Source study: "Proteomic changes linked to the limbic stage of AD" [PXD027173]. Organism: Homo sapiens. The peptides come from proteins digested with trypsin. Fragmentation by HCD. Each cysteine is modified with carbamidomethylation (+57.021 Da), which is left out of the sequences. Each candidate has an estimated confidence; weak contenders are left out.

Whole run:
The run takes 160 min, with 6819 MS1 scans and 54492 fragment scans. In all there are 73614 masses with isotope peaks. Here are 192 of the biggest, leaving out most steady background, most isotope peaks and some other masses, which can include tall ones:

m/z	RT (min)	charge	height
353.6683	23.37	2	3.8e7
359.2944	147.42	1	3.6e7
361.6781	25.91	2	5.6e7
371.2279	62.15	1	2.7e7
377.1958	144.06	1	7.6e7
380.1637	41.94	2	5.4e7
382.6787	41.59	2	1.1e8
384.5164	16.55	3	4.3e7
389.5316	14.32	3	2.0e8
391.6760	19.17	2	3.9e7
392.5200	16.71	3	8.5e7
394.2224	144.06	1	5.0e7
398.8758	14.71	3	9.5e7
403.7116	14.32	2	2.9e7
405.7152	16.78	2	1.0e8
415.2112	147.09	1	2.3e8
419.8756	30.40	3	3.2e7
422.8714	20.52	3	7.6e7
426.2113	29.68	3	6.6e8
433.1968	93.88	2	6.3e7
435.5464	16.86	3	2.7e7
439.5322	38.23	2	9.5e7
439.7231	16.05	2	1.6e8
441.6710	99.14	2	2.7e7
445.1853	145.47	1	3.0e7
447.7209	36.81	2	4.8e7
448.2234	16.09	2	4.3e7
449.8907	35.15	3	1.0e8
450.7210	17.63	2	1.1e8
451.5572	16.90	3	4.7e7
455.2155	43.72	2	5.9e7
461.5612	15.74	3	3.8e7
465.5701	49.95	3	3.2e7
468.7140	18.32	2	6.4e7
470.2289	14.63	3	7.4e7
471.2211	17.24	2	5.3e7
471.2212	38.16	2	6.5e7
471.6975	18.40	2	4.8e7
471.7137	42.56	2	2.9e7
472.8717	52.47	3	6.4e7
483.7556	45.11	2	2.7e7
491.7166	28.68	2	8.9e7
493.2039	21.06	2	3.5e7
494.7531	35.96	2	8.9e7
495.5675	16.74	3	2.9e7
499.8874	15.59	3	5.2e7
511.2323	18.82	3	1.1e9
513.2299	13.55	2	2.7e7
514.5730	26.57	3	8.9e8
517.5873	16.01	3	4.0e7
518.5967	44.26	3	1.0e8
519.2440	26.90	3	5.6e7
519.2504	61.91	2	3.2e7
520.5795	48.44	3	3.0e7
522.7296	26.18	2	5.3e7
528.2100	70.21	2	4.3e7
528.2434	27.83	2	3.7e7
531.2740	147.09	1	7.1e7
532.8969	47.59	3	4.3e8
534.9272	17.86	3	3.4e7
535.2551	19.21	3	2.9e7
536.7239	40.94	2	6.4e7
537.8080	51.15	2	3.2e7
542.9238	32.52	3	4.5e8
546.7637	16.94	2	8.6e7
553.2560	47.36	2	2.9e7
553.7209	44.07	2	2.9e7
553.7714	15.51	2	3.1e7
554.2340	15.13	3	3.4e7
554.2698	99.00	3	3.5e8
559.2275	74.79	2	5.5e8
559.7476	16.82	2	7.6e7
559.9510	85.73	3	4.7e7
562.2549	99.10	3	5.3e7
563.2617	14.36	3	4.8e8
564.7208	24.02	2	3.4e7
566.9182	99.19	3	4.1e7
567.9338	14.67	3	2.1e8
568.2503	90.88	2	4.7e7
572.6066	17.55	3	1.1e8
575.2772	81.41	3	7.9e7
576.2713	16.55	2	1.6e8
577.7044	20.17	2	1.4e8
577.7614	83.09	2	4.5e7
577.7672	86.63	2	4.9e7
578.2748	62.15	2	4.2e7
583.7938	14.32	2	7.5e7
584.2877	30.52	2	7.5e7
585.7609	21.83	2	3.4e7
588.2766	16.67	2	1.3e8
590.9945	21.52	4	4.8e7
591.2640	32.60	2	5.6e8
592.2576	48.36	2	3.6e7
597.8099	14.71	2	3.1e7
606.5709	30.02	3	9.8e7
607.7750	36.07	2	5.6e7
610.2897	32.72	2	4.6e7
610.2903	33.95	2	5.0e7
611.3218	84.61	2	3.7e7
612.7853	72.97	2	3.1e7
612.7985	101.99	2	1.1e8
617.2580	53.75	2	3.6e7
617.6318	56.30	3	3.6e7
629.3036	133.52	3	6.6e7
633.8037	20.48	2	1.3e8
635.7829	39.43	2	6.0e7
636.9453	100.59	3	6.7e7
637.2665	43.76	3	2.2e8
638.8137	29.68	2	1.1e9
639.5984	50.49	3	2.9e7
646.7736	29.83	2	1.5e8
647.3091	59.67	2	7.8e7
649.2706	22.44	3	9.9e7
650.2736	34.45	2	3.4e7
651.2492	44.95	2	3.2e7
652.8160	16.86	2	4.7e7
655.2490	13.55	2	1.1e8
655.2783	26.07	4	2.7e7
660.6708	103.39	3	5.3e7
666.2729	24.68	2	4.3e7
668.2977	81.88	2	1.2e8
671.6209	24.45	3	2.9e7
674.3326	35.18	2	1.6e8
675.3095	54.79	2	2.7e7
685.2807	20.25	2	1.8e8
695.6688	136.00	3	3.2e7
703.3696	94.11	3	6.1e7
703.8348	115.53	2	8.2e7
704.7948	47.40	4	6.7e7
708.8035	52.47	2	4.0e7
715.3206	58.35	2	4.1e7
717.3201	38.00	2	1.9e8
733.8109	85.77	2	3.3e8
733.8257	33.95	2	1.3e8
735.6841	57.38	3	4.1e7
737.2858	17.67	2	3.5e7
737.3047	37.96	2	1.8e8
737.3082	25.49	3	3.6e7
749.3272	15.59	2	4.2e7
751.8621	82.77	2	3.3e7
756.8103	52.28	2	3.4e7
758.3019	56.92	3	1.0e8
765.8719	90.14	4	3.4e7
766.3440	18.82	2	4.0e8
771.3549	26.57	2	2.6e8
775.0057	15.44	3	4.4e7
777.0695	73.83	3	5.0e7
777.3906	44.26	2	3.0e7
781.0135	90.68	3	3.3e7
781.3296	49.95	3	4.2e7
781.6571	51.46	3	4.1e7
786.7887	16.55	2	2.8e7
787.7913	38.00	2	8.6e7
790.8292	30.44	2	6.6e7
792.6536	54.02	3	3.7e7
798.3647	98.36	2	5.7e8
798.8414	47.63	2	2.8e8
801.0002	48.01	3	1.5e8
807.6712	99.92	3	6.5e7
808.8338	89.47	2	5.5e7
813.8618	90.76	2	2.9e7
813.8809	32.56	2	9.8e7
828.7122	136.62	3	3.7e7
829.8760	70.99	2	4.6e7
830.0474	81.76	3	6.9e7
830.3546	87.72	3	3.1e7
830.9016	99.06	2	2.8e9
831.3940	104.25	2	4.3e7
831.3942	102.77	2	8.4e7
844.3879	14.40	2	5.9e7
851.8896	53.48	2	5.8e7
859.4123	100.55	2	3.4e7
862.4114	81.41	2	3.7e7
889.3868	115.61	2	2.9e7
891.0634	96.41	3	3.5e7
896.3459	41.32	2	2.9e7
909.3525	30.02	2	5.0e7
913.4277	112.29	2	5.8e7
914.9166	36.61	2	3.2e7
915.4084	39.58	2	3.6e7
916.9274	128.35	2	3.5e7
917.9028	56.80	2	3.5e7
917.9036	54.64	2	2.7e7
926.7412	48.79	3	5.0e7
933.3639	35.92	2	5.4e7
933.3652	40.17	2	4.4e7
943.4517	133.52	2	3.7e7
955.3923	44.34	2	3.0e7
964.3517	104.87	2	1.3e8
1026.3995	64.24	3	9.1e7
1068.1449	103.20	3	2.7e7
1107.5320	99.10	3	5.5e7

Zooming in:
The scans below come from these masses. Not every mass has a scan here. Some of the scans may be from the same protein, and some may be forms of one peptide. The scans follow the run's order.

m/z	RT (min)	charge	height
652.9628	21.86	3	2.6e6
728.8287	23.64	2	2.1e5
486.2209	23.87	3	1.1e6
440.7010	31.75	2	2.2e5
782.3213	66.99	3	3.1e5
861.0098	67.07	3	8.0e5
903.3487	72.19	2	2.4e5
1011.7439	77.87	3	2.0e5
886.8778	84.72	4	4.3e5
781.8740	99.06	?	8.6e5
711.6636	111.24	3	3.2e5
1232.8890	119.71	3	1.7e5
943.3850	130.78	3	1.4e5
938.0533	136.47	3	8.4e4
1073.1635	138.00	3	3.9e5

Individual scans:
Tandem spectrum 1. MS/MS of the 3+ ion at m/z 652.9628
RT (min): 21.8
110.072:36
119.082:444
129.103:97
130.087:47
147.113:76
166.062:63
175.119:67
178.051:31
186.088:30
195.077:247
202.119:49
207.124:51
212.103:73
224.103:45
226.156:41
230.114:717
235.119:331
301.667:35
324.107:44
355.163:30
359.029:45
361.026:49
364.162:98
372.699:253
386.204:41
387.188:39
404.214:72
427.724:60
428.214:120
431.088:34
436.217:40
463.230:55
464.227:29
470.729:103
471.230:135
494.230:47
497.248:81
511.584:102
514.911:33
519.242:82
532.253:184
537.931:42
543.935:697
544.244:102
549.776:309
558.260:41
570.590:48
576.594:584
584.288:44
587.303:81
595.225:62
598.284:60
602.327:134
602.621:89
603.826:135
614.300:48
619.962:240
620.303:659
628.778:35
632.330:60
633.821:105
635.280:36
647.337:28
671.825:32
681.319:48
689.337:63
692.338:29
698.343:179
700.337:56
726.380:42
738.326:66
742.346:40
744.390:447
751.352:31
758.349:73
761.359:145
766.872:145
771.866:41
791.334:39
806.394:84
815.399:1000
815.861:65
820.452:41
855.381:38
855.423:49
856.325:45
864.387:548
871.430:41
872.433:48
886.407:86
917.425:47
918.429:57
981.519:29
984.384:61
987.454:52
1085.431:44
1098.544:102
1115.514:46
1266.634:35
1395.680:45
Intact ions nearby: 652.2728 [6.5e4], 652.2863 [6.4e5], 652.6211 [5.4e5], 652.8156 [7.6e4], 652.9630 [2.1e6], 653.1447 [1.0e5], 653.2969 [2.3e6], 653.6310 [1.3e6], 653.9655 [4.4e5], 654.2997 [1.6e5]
Leading candidate: TQPHEVS[Phospho]PEQPKDQEK (0.99)
Protein: Protein piccolo (PCLO, Q9Y6V0)
Fragment ions: 110.072 [H immonium], 129.103 [y1-18], 130.087 [y1-17], 147.113 [y1], 202.119 [a2], 207.124 [int PH-28], 212.103 [b2-18], 224.103 [b4-17^2+], 226.156 [int PK], 230.114 [b2], 235.119 [int PH], 355.163 [int PEQ], 364.162 [int PHE], 372.699 [y6^2+], 386.204 [y3-18], 387.188 [y3-17], 404.214 [y3], 427.724 [y7-18^2+], 428.214 [y7-17^2+], 463.230 [int PHEV], 464.227 [b4], 494.230 [b9-98^2+], 519.242 [y4], 544.244 [y13^3+], 549.776 [y9^2+], 558.260 [b10-98^2+], 576.594 [y14^3+], 584.288 [y10-98^2+], 598.284 [int PKDQE], 620.303 [precursor-98^3+], 633.821 [y11-98^2+], 647.337 [y5], 692.338 [b6], 698.343 [y12-98^2+], 726.380 [y6-18], 738.326 [y12-18^2+], 744.390 [y6], 761.359 [b7-98], 766.872 [y13-98^2+], 815.399 [y14-98^2+], 815.861 [y13^2+], 855.381 [y14-18^2+], 855.423 [y7-17], 864.387 [y14^2+], 987.454 [b9-98], 1085.431 [b9], 1098.544 [y9], 1115.514 [b10-98], 1266.634 [y11-98], 1395.680 [y12-98]

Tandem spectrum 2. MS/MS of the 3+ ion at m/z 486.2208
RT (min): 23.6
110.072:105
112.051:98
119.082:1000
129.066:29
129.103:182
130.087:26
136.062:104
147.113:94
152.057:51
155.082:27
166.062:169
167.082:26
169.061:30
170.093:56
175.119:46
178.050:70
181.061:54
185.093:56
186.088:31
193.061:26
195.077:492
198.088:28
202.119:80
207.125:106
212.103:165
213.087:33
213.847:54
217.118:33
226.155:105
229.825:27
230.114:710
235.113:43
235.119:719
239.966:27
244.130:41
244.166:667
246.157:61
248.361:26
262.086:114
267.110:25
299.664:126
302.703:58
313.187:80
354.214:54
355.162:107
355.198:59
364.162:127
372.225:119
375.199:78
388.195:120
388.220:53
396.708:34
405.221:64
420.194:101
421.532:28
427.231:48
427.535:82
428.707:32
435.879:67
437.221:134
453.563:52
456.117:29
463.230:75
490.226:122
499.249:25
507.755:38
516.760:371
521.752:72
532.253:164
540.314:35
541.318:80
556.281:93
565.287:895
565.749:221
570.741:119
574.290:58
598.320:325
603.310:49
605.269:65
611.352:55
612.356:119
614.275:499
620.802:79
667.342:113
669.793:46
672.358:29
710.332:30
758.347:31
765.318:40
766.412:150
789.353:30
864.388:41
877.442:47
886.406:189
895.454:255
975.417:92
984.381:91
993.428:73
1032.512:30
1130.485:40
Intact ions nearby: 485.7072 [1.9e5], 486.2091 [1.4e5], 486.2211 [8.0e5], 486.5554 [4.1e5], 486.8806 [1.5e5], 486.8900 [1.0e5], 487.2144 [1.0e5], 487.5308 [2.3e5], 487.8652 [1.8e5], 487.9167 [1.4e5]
Against scan 1, this peptide measures about 500.23 Da lighter. Shared peaks include that scan's b2 and y1. Shifted by that mass, divided by the ion's charge: that scan's y6 to 244.166 (y2 here), y9 to 598.320 (y5 here), y9^2+ to 299.664 (y5^2+ here), y13^2+ to 565.749 (y9^2+ here), y14^2+ to 614.275 (y10^2+ here).
Leading candidate: TQPHEVS[Phospho]PEQPK (0.99)
Protein: Protein piccolo (PCLO, Q9Y6V0)
Fragment ions: 110.072 [H immonium], 129.103 [y1-18], 130.087 [y1-17], 147.113 [y1], 202.119 [a2], 207.125 [int PH-28], 212.103 [b2-18], 213.087 [b2-17], 226.155 [y2-18], 230.114 [b2], 235.119 [int PH], 244.166 [y2], 267.110 [int HE], 299.664 [y5^2+], 354.214 [y3-18], 355.162 [int PEQ], 355.198 [y3-17], 364.162 [int PHE], 372.225 [y3], 453.563 [precursor-98^3+], 463.230 [int PHEV], 516.760 [y9-98^2+], 565.287 [y10-98^2+], 565.749 [y9^2+], 598.320 [y5], 605.269 [y10-18^2+], 614.275 [y10^2+], 667.342 [y6-98], 669.793 [y11-17^2+], 765.318 [y6], 766.412 [y7-98], 864.388 [y7], 895.454 [y8-98], 975.417 [y8-18], 993.428 [y8], 1032.512 [y9-98], 1130.485 [y9]

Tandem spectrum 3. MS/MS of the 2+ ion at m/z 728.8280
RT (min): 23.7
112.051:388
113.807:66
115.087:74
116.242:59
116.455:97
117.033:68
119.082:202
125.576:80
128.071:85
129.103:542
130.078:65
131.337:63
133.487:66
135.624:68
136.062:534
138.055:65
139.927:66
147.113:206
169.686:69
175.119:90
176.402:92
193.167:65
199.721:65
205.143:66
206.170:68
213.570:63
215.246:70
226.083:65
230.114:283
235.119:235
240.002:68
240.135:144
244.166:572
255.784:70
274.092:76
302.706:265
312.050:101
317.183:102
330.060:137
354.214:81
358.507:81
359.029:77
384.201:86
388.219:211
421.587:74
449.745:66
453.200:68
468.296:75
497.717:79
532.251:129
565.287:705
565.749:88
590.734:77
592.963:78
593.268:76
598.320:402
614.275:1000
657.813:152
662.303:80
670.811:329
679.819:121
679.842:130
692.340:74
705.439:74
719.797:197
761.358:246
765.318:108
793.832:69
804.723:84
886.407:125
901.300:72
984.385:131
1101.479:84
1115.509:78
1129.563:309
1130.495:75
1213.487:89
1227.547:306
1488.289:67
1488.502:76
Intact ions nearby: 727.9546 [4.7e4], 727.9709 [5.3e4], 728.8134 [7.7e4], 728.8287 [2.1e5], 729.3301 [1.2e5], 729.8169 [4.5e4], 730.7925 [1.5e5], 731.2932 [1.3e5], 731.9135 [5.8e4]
The same neutral mass as scan 2, in a different charge state and at about the same time. Recurring here: that scan's b2, y1, y2, y5, y6, y9, y9^2+ and y10^2+.
Leading candidate: TQPHEVS[Phospho]PEQPK (0.99)
Protein: Protein piccolo (PCLO, Q9Y6V0)
Fragment ions: 129.103 [y1-18], 147.113 [y1], 230.114 [b2], 244.166 [y2], 354.214 [y3-18], 565.287 [y10-98^2+], 565.749 [y9^2+], 593.268 [b5], 598.320 [y5], 614.275 [y10^2+], 679.842 [precursor-98^2+], 692.340 [b6], 761.358 [b7-98], 765.318 [y6], 1115.509 [b10-98], 1129.563 [y10-98], 1130.495 [y9], 1213.487 [b10], 1227.547 [y10]

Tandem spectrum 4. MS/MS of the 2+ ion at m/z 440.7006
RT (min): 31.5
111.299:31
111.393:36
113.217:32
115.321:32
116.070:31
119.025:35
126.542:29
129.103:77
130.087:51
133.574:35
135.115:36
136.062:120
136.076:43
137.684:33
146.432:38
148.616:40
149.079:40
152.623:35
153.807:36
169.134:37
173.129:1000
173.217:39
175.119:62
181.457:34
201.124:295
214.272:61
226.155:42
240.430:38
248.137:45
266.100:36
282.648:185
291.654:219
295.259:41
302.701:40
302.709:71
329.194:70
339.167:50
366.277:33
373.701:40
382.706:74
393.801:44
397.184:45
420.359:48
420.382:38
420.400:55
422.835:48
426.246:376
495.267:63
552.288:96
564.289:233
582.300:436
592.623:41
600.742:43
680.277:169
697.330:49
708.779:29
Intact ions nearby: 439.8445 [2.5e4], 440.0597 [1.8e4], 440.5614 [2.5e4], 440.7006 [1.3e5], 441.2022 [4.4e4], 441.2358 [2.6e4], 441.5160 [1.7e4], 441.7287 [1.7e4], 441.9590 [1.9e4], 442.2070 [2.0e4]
Leading candidate: SLSS[Phospho]PPGR (0.98)
Protein: von Willebrand factor A domain-containing protein 5B2 (VWA5B2, Q8N398)
Fragment ions: 173.129 [a2], 175.119 [y1], 201.124 [b2], 248.137 [y5-98^2+], 291.654 [y6-98^2+], 329.194 [y3], 397.184 [y7^2+], 426.246 [y4], 495.267 [y5-98], 582.300 [y6-98], 680.277 [y6]

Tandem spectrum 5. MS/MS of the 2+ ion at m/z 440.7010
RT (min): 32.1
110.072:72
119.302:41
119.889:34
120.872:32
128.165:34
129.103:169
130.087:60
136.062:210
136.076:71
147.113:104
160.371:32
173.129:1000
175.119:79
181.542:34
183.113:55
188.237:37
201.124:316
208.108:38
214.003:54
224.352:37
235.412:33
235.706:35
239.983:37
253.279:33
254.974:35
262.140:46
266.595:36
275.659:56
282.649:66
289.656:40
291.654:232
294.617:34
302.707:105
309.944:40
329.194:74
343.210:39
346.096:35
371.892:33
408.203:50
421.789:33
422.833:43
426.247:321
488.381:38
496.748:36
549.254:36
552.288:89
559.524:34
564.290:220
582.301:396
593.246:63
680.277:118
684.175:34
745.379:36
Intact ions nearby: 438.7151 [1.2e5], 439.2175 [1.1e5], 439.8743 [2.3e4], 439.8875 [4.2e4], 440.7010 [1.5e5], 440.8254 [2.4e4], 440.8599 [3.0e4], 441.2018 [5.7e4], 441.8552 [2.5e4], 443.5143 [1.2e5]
Same precursor as scan 4. The peaks in common include that scan's b2, y1, y3, y4 and y6.
Leading candidate: SLSS[Phospho]PPGR (0.98)
Protein: von Willebrand factor A domain-containing protein 5B2 (VWA5B2, Q8N398)
Fragment ions: 173.129 [a2], 175.119 [y1], 183.113 [b2-18], 201.124 [b2], 291.654 [y6-98^2+], 329.194 [y3], 426.247 [y4], 582.301 [y6-98], 593.246 [y5], 680.277 [y6]

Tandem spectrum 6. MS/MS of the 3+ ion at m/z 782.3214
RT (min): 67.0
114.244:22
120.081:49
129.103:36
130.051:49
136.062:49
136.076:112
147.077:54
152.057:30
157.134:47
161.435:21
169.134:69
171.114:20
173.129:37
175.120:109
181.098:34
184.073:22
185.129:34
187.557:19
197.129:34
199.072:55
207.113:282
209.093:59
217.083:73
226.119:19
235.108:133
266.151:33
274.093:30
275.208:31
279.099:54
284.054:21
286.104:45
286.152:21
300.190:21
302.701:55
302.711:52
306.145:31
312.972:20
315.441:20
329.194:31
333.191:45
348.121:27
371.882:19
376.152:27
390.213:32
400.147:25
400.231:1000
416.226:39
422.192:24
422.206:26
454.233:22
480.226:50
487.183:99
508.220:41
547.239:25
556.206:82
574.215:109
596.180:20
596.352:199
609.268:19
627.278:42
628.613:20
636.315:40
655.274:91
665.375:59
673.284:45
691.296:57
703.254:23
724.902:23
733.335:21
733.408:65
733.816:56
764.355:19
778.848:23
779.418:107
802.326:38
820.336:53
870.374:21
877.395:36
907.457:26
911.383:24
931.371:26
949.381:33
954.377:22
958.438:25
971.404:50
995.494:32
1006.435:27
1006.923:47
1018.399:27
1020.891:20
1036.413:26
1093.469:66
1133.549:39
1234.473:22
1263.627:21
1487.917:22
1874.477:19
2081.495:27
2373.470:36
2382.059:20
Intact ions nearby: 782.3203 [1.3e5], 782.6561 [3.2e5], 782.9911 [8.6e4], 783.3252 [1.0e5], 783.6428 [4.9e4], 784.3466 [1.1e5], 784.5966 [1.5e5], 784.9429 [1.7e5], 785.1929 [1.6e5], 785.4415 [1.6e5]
Leading candidate: EPYDSVEESSESENS[Phospho]PVPQR (0.99)
Protein: Protein piccolo (PCLO, Q9Y6V0)
Fragment ions: 136.076 [Y immonium], 169.134 [int PV-28], 175.120 [y1], 197.129 [int PV], 199.072 [int ES-18], 209.093 [b2-18], 217.083 [int ES], 226.119 [int PQ], 279.099 [int YD], 286.152 [y2-17], 333.191 [y6-98^2+], 376.152 [int PYD], 390.213 [y7-98^2+], 400.231 [y3], 487.183 [b4-18], 547.239 [y9^2+], 574.215 [b5-18], 596.352 [y5], 655.274 [y11^2+], 665.375 [y6-98], 673.284 [b6-18], 691.296 [b6], 778.848 [y14-98^2+], 779.418 [y7-98], 802.326 [b7-18], 820.336 [b7], 877.395 [y7], 931.371 [b8-18], 949.381 [b8], 995.494 [y9-98], 1006.435 [y8], 1018.399 [b9-18], 1036.413 [b9], 1093.469 [y9], 1234.473 [b11-18]

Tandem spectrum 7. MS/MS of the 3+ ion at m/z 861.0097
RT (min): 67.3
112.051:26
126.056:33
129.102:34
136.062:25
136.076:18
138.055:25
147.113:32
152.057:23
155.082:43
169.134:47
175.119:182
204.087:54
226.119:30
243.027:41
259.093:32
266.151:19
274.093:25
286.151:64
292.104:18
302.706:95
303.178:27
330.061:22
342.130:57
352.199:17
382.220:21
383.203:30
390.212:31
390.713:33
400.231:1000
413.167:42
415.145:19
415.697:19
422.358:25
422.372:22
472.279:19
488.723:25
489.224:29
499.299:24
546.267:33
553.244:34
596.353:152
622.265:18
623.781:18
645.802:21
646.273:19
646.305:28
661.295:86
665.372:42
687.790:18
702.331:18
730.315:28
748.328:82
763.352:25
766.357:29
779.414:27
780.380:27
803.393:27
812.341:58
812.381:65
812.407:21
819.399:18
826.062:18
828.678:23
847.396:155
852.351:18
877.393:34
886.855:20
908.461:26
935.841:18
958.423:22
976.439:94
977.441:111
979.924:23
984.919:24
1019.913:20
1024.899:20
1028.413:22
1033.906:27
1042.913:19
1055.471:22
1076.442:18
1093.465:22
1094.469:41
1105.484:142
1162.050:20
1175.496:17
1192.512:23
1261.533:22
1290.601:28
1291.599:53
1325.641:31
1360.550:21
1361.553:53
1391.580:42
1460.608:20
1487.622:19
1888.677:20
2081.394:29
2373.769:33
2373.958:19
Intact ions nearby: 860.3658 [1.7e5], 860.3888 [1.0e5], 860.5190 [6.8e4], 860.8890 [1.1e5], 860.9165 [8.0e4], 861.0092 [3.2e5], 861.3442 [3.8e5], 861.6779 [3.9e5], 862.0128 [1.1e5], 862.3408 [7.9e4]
Against scan 6, the neutral mass is about 236.06 Da heavier. The peaks in common include that scan's y1, y3, y5, y7 and y9.
Leading candidate: REPYDSVEESS[Phospho]ESENS[Phospho]PVPQR (0.90); REPYDSVEESSES[Phospho]ENS[Phospho]PVPQR (0.05)
The fragments leave the site open.
Protein: Protein piccolo (PCLO, Q9Y6V0)
Fragment ions for the first candidate: 136.076 [Y immonium], 175.119 [y1], 226.119 [int PQ], 259.093 [int EE], 286.151 [b2], 303.178 [y2], 382.220 [y3-18], 383.203 [b3], 390.212 [y7-98^2+], 400.231 [y3], 488.723 [b8^2+], 489.224 [b8^2+ 13C], 499.299 [y4], 546.267 [b4], 553.244 [b9^2+], 596.353 [y5], 646.273 [y11-98^2+], 661.295 [b5], 665.372 [y6-98], 730.315 [b6-18], 748.328 [b6], 763.352 [y6], 779.414 [y7-98], 819.399 [a7], 847.396 [b7], 877.393 [y7], 908.461 [y8-98], 958.423 [b8-18], 976.439 [b8], 977.441 [b8 13C], 1076.442 [y9-17], 1093.465 [y9], 1105.484 [b9], 1175.496 [b10-17], 1192.512 [b10], 1261.533 [b11-98]

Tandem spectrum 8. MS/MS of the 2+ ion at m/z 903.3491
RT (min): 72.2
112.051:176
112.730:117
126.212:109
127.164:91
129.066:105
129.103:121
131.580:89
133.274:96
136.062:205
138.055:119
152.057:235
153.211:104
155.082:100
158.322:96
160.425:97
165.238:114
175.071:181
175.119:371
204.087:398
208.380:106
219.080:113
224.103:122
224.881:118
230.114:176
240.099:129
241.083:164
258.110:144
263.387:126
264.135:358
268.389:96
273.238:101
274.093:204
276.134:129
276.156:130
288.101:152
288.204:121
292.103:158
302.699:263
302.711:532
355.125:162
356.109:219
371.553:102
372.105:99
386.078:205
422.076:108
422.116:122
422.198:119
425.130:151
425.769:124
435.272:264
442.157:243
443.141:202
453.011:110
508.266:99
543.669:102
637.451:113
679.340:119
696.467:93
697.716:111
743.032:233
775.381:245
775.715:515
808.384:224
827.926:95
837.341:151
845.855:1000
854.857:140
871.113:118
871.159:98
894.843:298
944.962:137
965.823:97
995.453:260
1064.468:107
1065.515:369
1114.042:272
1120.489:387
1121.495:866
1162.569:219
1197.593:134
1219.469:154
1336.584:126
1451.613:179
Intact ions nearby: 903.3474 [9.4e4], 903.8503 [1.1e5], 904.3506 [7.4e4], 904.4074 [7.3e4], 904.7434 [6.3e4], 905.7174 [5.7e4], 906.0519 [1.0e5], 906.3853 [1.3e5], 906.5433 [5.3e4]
Leading candidate: QEDSQGS[Phospho]GEEEDFIR (0.99)
Protein: Protein piccolo (PCLO, Q9Y6V0)
Fragment ions: 175.119 [y1], 230.114 [a2], 240.099 [b2-18], 241.083 [b2-17], 258.110 [b2], 288.204 [y2], 355.125 [b3-18], 356.109 [b3-17], 435.272 [y3], 442.157 [b4-18], 443.141 [b4-17], 679.340 [y5], 808.384 [y6], 894.843 [precursor-17^2+], 1120.489 [y10-98]

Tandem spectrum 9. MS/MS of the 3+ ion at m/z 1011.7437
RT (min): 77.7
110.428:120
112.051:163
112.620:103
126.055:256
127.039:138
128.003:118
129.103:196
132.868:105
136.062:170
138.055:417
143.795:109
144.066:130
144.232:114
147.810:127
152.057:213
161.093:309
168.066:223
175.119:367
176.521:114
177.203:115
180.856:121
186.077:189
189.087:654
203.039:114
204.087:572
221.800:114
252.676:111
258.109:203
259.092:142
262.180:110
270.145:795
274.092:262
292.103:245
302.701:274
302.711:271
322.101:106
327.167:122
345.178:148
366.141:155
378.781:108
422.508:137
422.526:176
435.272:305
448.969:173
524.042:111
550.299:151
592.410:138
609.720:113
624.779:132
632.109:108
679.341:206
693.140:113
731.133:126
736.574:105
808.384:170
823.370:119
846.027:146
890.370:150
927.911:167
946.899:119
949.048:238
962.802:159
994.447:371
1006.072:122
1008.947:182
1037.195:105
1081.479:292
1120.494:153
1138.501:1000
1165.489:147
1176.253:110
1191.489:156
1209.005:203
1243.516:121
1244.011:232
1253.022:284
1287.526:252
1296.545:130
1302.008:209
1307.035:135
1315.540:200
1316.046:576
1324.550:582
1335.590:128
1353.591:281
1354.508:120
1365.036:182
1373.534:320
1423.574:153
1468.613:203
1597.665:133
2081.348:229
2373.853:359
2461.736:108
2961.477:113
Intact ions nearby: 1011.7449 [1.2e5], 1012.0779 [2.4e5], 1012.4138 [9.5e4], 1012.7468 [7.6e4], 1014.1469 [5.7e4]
Relative to scan 8, this peptide measures about 1227.53 Da heavier. Recurring here: scan 8's y1, y3, y5 and y6.
Leading candidate: TSVGSSSS[Phospho]DEYKQEDSQGSGEEEDFIR (0.90); TSVGSSS[Phospho]SDEYKQEDSQGSGEEEDFIR (0.10)
The fragments leave the site open.
Protein: Protein piccolo (PCLO, Q9Y6V0)
Fragment ions for the first candidate: 161.093 [a2], 175.119 [y1], 189.087 [b2], 270.145 [b3-18], 327.167 [b4-18], 345.178 [b4], 435.272 [y3], 550.299 [y4], 624.779 [y11-18^2+], 679.341 [y5], 808.384 [y6], 949.048 [y25^3+], 994.447 [y8], 1006.072 [precursor-17^3+], 1008.947 [y17^2+], 1081.479 [y9], 1120.494 [y10-18], 1138.501 [y10], 1165.489 [y20-98^2+], 1209.005 [y21-98^2+], 1324.550 [y24-98^2+], 1335.590 [y12-18], 1353.591 [y12], 1468.613 [y13], 1597.665 [y14]

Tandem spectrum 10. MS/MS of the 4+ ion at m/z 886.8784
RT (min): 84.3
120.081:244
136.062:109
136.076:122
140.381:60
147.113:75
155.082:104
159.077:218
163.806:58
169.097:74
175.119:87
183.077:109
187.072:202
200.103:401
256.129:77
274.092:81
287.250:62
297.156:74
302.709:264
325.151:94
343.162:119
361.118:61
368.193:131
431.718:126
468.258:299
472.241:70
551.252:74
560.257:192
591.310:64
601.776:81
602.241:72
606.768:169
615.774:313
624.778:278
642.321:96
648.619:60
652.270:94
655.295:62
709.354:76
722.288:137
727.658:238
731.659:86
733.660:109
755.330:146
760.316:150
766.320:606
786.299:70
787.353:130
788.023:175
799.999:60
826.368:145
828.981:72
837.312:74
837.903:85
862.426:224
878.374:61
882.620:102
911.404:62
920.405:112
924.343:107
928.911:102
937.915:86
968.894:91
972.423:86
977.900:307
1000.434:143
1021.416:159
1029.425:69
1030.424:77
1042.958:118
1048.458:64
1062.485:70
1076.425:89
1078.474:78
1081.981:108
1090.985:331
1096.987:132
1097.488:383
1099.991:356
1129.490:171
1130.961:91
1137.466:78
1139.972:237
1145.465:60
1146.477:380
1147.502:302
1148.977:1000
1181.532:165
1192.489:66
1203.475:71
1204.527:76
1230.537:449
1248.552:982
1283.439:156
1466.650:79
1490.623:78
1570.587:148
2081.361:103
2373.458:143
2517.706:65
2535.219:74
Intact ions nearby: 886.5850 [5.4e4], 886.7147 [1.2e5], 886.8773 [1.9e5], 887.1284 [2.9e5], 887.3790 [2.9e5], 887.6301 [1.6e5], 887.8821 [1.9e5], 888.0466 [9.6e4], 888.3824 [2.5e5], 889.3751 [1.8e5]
Leading candidate: GEGSSSLHASSFTPGTSPTSVSSLDEDSDSS[Phospho]PSHK (0.50); GEGSSSLHASSFTPGTSPTSVSSLDEDSDS[Phospho]SPSHK (0.15); GEGSSSLHASSFTPGTSPTS[Phospho]VSSLDEDSDSSPSHK (0.10)
The fragments leave the site open.
Protein: Protein piccolo (PCLO, Q9Y6V0), if the peptide is right
Fragment ions for the first candidate: 120.081 [F immonium], 147.113 [y1], 155.082 [int PG], 159.077 [a2], 187.072 [b2], 256.129 [int TPG], 343.162 [int PGTS], 468.258 [y4], 472.241 [int PTSVS], 615.774 [b13-18^2+], 624.778 [b13^2+], 652.270 [y18^3+], 722.288 [y6], 755.330 [b8], 766.320 [y22^3+], 799.999 [y23^3+], 826.368 [b9], 837.312 [y7], 882.620 [precursor-17^4+], 924.343 [y8], 928.911 [y18-98^2+], 968.894 [y18-18^2+], 972.423 [y19-98^2+], 977.900 [y18^2+], 1000.434 [b11], 1021.416 [y19^2+], 1099.991 [y22-98^2+], 1129.490 [b12-18], 1139.972 [y22-18^2+], 1147.502 [b12], 1148.977 [y22^2+], 1230.537 [b13-18], 1248.552 [b13], 1283.439 [y11], 1570.587 [y14]

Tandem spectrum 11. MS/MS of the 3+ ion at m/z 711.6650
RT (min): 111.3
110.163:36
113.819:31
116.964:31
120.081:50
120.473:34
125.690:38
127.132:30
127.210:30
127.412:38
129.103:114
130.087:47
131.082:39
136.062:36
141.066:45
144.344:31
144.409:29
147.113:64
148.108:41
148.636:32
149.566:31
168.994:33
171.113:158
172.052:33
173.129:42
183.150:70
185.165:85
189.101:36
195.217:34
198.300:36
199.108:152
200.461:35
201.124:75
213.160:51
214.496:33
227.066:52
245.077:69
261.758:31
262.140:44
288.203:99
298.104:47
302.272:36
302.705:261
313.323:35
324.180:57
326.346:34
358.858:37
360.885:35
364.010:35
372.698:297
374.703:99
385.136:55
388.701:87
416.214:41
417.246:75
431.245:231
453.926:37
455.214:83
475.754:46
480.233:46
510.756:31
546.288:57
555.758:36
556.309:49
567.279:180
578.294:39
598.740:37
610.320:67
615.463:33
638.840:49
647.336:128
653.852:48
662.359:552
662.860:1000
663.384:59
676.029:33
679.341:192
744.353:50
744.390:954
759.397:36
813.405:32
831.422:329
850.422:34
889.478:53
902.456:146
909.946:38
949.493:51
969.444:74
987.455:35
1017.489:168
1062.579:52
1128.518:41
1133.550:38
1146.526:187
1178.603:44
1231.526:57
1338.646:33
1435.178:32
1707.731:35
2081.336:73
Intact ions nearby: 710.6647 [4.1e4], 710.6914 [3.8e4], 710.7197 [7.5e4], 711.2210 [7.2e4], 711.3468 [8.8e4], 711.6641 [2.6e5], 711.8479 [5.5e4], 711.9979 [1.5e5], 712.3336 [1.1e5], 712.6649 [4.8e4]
Leading candidate: TPPSNLS[Phospho]PIEDASPTEELR (0.99)
Protein: Protein piccolo (PCLO, Q9Y6V0) (or a close relative)
Fragment ions: 171.113 [a2], 199.108 [b2], 288.203 [y2], 372.698 [y6^2+], 416.214 [y7^2+], 417.246 [y3], 455.214 [int PIED], 546.288 [y4], 610.320 [b6], 647.336 [y5], 679.341 [b7-98], 744.390 [y6], 813.405 [y7-18], 831.422 [y7], 889.478 [b9-98], 902.456 [y8], 969.444 [b9-18], 987.455 [b9], 1017.489 [y9], 1128.518 [y10-18], 1133.550 [b11-98], 1146.526 [y10], 1231.526 [b11], 1338.646 [y12-18]

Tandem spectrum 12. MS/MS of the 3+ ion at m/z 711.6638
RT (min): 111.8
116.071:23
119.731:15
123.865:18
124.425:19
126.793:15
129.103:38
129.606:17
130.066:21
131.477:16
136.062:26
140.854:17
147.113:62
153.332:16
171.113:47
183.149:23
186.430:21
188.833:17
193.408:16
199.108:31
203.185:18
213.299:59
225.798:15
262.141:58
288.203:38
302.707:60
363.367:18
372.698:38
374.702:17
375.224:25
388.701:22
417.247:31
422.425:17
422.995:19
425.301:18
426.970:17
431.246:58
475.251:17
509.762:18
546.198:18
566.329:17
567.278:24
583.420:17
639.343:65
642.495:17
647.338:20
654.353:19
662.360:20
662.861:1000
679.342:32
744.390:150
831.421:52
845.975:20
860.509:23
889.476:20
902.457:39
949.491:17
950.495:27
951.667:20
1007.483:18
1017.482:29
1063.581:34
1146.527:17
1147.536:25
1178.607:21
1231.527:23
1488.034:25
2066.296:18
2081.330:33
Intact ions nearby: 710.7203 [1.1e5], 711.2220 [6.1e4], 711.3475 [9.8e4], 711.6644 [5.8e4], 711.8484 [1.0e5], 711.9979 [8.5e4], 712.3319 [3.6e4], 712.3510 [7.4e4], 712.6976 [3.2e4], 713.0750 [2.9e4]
Same precursor as scan 11. Recurring here: that scan's y3, y5, y6, y6^2+, y7, y8, y9 and y10.
Leading candidate: TPPSNLS[Phospho]PIEDASPTEELR (0.90); TPPS[Phospho]NLSPIEDASPTEELR (0.05)
The fragments leave the site open.
Protein: Protein piccolo (PCLO, Q9Y6V0) (or a close relative)
Fragment ions for the first candidate: 171.113 [a2], 199.108 [b2], 288.203 [y2], 372.698 [y6^2+], 417.247 [y3], 647.338 [y5], 679.342 [b7-98], 744.390 [y6], 831.421 [y7], 889.476 [b9-98], 902.457 [y8], 1017.482 [y9], 1146.527 [y10], 1231.527 [b11]

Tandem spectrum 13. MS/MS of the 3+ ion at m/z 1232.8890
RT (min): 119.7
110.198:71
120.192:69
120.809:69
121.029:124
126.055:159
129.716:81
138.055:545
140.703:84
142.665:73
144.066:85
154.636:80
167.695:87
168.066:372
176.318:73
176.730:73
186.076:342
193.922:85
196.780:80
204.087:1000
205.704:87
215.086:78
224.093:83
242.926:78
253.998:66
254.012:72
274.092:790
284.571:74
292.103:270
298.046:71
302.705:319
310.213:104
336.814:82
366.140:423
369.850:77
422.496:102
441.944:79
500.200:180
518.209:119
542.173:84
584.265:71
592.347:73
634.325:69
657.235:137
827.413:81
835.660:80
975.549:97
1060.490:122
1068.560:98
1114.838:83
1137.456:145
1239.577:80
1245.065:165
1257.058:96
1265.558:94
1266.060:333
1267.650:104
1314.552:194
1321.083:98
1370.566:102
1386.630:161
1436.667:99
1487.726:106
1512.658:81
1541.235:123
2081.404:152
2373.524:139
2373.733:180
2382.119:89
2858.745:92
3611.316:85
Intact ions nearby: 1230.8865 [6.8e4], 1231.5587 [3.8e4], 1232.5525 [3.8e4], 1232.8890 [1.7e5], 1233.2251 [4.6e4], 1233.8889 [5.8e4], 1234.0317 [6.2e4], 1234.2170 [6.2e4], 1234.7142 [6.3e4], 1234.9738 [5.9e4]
Leading candidate: unassigned

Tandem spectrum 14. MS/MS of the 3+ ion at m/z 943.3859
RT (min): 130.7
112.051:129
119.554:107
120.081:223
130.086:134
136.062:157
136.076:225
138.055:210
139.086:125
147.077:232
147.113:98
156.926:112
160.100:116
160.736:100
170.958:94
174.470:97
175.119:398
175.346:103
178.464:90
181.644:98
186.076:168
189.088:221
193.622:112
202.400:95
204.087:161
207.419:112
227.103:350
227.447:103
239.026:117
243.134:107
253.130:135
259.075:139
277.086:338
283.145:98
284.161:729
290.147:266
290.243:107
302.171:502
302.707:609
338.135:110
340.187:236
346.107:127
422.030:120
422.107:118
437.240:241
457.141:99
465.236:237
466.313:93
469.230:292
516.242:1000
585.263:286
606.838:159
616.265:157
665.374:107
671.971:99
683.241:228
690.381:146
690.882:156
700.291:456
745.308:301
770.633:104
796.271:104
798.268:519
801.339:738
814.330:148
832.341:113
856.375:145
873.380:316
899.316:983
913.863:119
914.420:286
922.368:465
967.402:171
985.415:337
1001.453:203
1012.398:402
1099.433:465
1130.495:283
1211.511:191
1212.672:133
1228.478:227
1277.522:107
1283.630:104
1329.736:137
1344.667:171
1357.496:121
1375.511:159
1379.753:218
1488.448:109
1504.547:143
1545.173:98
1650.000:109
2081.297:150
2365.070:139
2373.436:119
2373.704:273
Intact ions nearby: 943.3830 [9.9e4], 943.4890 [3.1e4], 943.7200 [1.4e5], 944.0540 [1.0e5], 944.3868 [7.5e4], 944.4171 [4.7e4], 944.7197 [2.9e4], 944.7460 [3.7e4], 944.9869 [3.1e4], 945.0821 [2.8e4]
Leading candidate: TSLYFDEEPELEM[Oxidation]ESLTDS[Phospho]PEDR (0.99)
Protein: Protein piccolo (PCLO, Q9Y6V0)
Fragment ions: 120.081 [F immonium], 136.076 [Y immonium], 175.119 [y1], 189.088 [b2], 227.103 [int EP], 243.134 [int EL], 259.075 [int EM[Oxidation]-18], 277.086 [int EM[Oxidation]], 284.161 [b3-18], 290.147 [y2], 302.171 [b3], 340.187 [int PEL], 437.240 [a4], 465.236 [b4], 469.230 [int EPEL], 516.242 [y4], 585.263 [y5-98], 616.265 [int PELEM[Oxidation]], 683.241 [y5], 700.291 [y6-98], 745.308 [int PELEM[Oxidation]E], 798.268 [y6], 801.339 [y7-98], 856.375 [b7], 873.380 [y15-98^2+], 899.316 [y7], 913.863 [y15-17^2+], 914.420 [y8-98], 922.368 [y15^2+], 967.402 [b8-18], 985.415 [b8], 1001.453 [y9-98], 1012.398 [y8], 1099.433 [y9], 1130.495 [y10-98], 1211.511 [b10], 1228.478 [y10], 1277.522 [y11-98], 1357.496 [y11-18], 1375.511 [y11], 1504.547 [y12]

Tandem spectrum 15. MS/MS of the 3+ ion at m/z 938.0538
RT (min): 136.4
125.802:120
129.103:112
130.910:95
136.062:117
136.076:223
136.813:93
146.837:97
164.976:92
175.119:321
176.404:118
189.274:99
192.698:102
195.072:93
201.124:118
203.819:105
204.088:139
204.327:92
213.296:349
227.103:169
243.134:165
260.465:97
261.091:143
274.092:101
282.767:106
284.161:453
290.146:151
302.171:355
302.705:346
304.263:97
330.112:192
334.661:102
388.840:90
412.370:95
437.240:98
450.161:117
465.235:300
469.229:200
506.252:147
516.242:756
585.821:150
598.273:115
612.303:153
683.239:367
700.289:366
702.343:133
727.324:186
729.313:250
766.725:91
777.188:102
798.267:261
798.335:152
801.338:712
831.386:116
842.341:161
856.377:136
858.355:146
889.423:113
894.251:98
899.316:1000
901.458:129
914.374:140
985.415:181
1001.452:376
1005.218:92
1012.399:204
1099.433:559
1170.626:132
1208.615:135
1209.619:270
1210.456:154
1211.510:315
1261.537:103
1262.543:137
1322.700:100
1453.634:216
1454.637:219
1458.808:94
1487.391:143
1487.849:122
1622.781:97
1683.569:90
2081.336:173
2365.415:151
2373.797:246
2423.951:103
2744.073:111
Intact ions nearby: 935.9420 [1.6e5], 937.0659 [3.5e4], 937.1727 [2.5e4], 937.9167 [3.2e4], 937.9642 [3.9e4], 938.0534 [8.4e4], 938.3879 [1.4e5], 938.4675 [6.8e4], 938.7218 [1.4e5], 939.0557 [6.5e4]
Against scan 14, this peptide measures about 16.00 Da lighter. Shared peaks include scan 14's y1, y2, y4, y5, y6, y7, y8 and y9. Moved by the same mass, divided by the ion's charge: scan 14's y15^2+ to 914.374.
Leading candidate: TSLYFDEEPELEMESLTDS[Phospho]PEDR (0.99)
Protein: Protein piccolo (PCLO, Q9Y6V0)
Fragment ions: 136.076 [Y immonium], 175.119 [y1], 201.124 [int SL], 227.103 [int EP], 243.134 [int EL], 261.091 [int EM], 284.161 [b3-18], 290.146 [y2], 302.171 [b3], 437.240 [a4], 450.161 [y7^2+], 465.235 [b4], 469.229 [int EPEL], 516.242 [y4], 612.303 [b5], 683.239 [y5], 700.289 [y6-98], 727.324 [b6], 729.313 [int PELEME], 798.267 [y6], 856.377 [b7], 899.316 [y7], 914.374 [y15^2+], 985.415 [b8], 1001.452 [y9-98], 1012.399 [y8], 1099.433 [y9], 1210.456 [y10-18], 1211.510 [b10], 1261.537 [y11-98], 1262.543 [y11-98 13C], 1453.634 [b12], 1454.637 [b12 13C]

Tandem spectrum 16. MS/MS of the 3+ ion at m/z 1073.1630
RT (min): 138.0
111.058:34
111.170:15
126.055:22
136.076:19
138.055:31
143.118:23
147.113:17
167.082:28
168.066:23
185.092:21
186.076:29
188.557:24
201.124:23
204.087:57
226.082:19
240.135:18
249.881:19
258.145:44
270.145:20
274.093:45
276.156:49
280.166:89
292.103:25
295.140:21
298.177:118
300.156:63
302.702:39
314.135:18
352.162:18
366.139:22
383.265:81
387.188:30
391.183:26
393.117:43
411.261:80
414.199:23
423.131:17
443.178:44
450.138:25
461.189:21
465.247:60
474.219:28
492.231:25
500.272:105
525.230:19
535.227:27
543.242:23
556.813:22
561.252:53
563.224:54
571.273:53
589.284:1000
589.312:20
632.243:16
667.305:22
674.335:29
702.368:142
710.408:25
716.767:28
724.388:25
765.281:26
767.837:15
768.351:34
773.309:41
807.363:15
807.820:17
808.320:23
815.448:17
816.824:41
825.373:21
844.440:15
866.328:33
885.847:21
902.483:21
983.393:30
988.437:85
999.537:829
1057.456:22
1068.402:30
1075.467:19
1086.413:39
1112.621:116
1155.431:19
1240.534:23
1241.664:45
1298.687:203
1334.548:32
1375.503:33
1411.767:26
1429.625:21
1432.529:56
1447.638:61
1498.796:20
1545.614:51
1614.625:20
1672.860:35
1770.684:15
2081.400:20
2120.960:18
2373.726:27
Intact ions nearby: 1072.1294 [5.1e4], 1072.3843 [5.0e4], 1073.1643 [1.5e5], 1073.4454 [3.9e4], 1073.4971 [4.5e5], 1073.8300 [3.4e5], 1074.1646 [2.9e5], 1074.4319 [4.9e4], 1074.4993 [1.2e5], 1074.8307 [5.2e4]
Leading candidate: S[Phospho]PQGLSDTGYSSDGISSSLGEIPSLIPTDEK (0.98)
Protein: Protein piccolo (PCLO, Q9Y6V0)
Fragment ions: 136.076 [Y immonium], 147.113 [y1], 167.082 [b2-98], 185.092 [int PS], 201.124 [int LS], 258.145 [y2-18], 276.156 [y2], 280.166 [int IPS-18], 298.177 [int IPS], 300.156 [int LGE], 314.135 [int PTD], 352.162 [b4-98], 387.188 [int SLGE], 391.183 [y3], 393.117 [b3], 411.261 [int IPSL], 443.178 [int PTDE], 450.138 [b4], 465.247 [b5-98], 474.219 [y4-18], 492.231 [y4], 500.272 [y9^2+], 535.227 [a5], 556.813 [y10^2+], 563.224 [b5], 571.273 [y5-18], 589.284 [y5], 632.243 [b6-18], 667.305 [b7-98], 702.368 [y6], 765.281 [b7], 768.351 [b8-98], 815.448 [y7], 825.373 [b9-98], 866.328 [b8], 902.483 [y8], 988.437 [b10-98], 999.537 [y9], 1068.402 [b10-18], 1075.467 [b11-98], 1086.413 [b10], 1112.621 [y10], 1155.431 [b11-18], 1241.664 [y11], 1298.687 [y12], 1334.548 [b14-98], 1375.503 [b13], 1411.767 [y13], 1432.529 [b14], 1447.638 [b15-98], 1498.796 [y14], 1545.614 [b15], 1614.625 [b16-18], 1672.860 [y16], 2120.960 [b22-98]

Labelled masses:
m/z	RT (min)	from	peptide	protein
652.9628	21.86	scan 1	TQPHEVS[Phospho]PEQPKDQEK	PCLO
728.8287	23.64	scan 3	TQPHEVS[Phospho]PEQPK	PCLO
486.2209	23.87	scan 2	TQPHEVS[Phospho]PEQPK	PCLO
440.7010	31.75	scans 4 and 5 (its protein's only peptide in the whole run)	SLSS[Phospho]PPGR	VWA5B2 (rests on one peptide)
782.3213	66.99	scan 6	EPYDSVEESSESENS[Phospho]PVPQR	PCLO
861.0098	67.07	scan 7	REPYDSVEESS[Phospho]ESENS[Phospho]PVPQR (site uncertain)	PCLO
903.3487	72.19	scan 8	QEDSQGS[Phospho]GEEEDFIR	PCLO
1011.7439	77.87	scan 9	TSVGSSSS[Phospho]DEYKQEDSQGSGEEEDFIR (site uncertain)	PCLO
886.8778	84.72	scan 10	GEGSSSLHASSFTPGTSPTSVSSLDEDSDSS[Phospho]PSHK (uncertain)	PCLO, if the peptide is right
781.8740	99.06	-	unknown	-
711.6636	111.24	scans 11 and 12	TPPSNLS[Phospho]PIEDASPTEELR	PCLO (or a close relative)
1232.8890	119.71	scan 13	unknown	-
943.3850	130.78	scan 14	TSLYFDEEPELEM[Oxidation]ESLTDS[Phospho]PEDR	PCLO
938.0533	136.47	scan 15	TSLYFDEEPELEMESLTDS[Phospho]PEDR	PCLO
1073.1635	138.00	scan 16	S[Phospho]PQGLSDTGYSSDGISSSLGEIPSLIPTDEK	PCLO

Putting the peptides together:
- Scans 1, 2, 3, 6, 7, 8, 9, 11, 12, 14, 15 and 16: 9 peptides of Protein piccolo (PCLO, Q9Y6V0). These scans cover residues 1356-1386, 1436-1451, 1507-1527, 1531-1557, 1689-1711 and 1825-1843 of its 5142 residues. 1 of the peptides could also come from a close relative. Scan 10 may belong here too.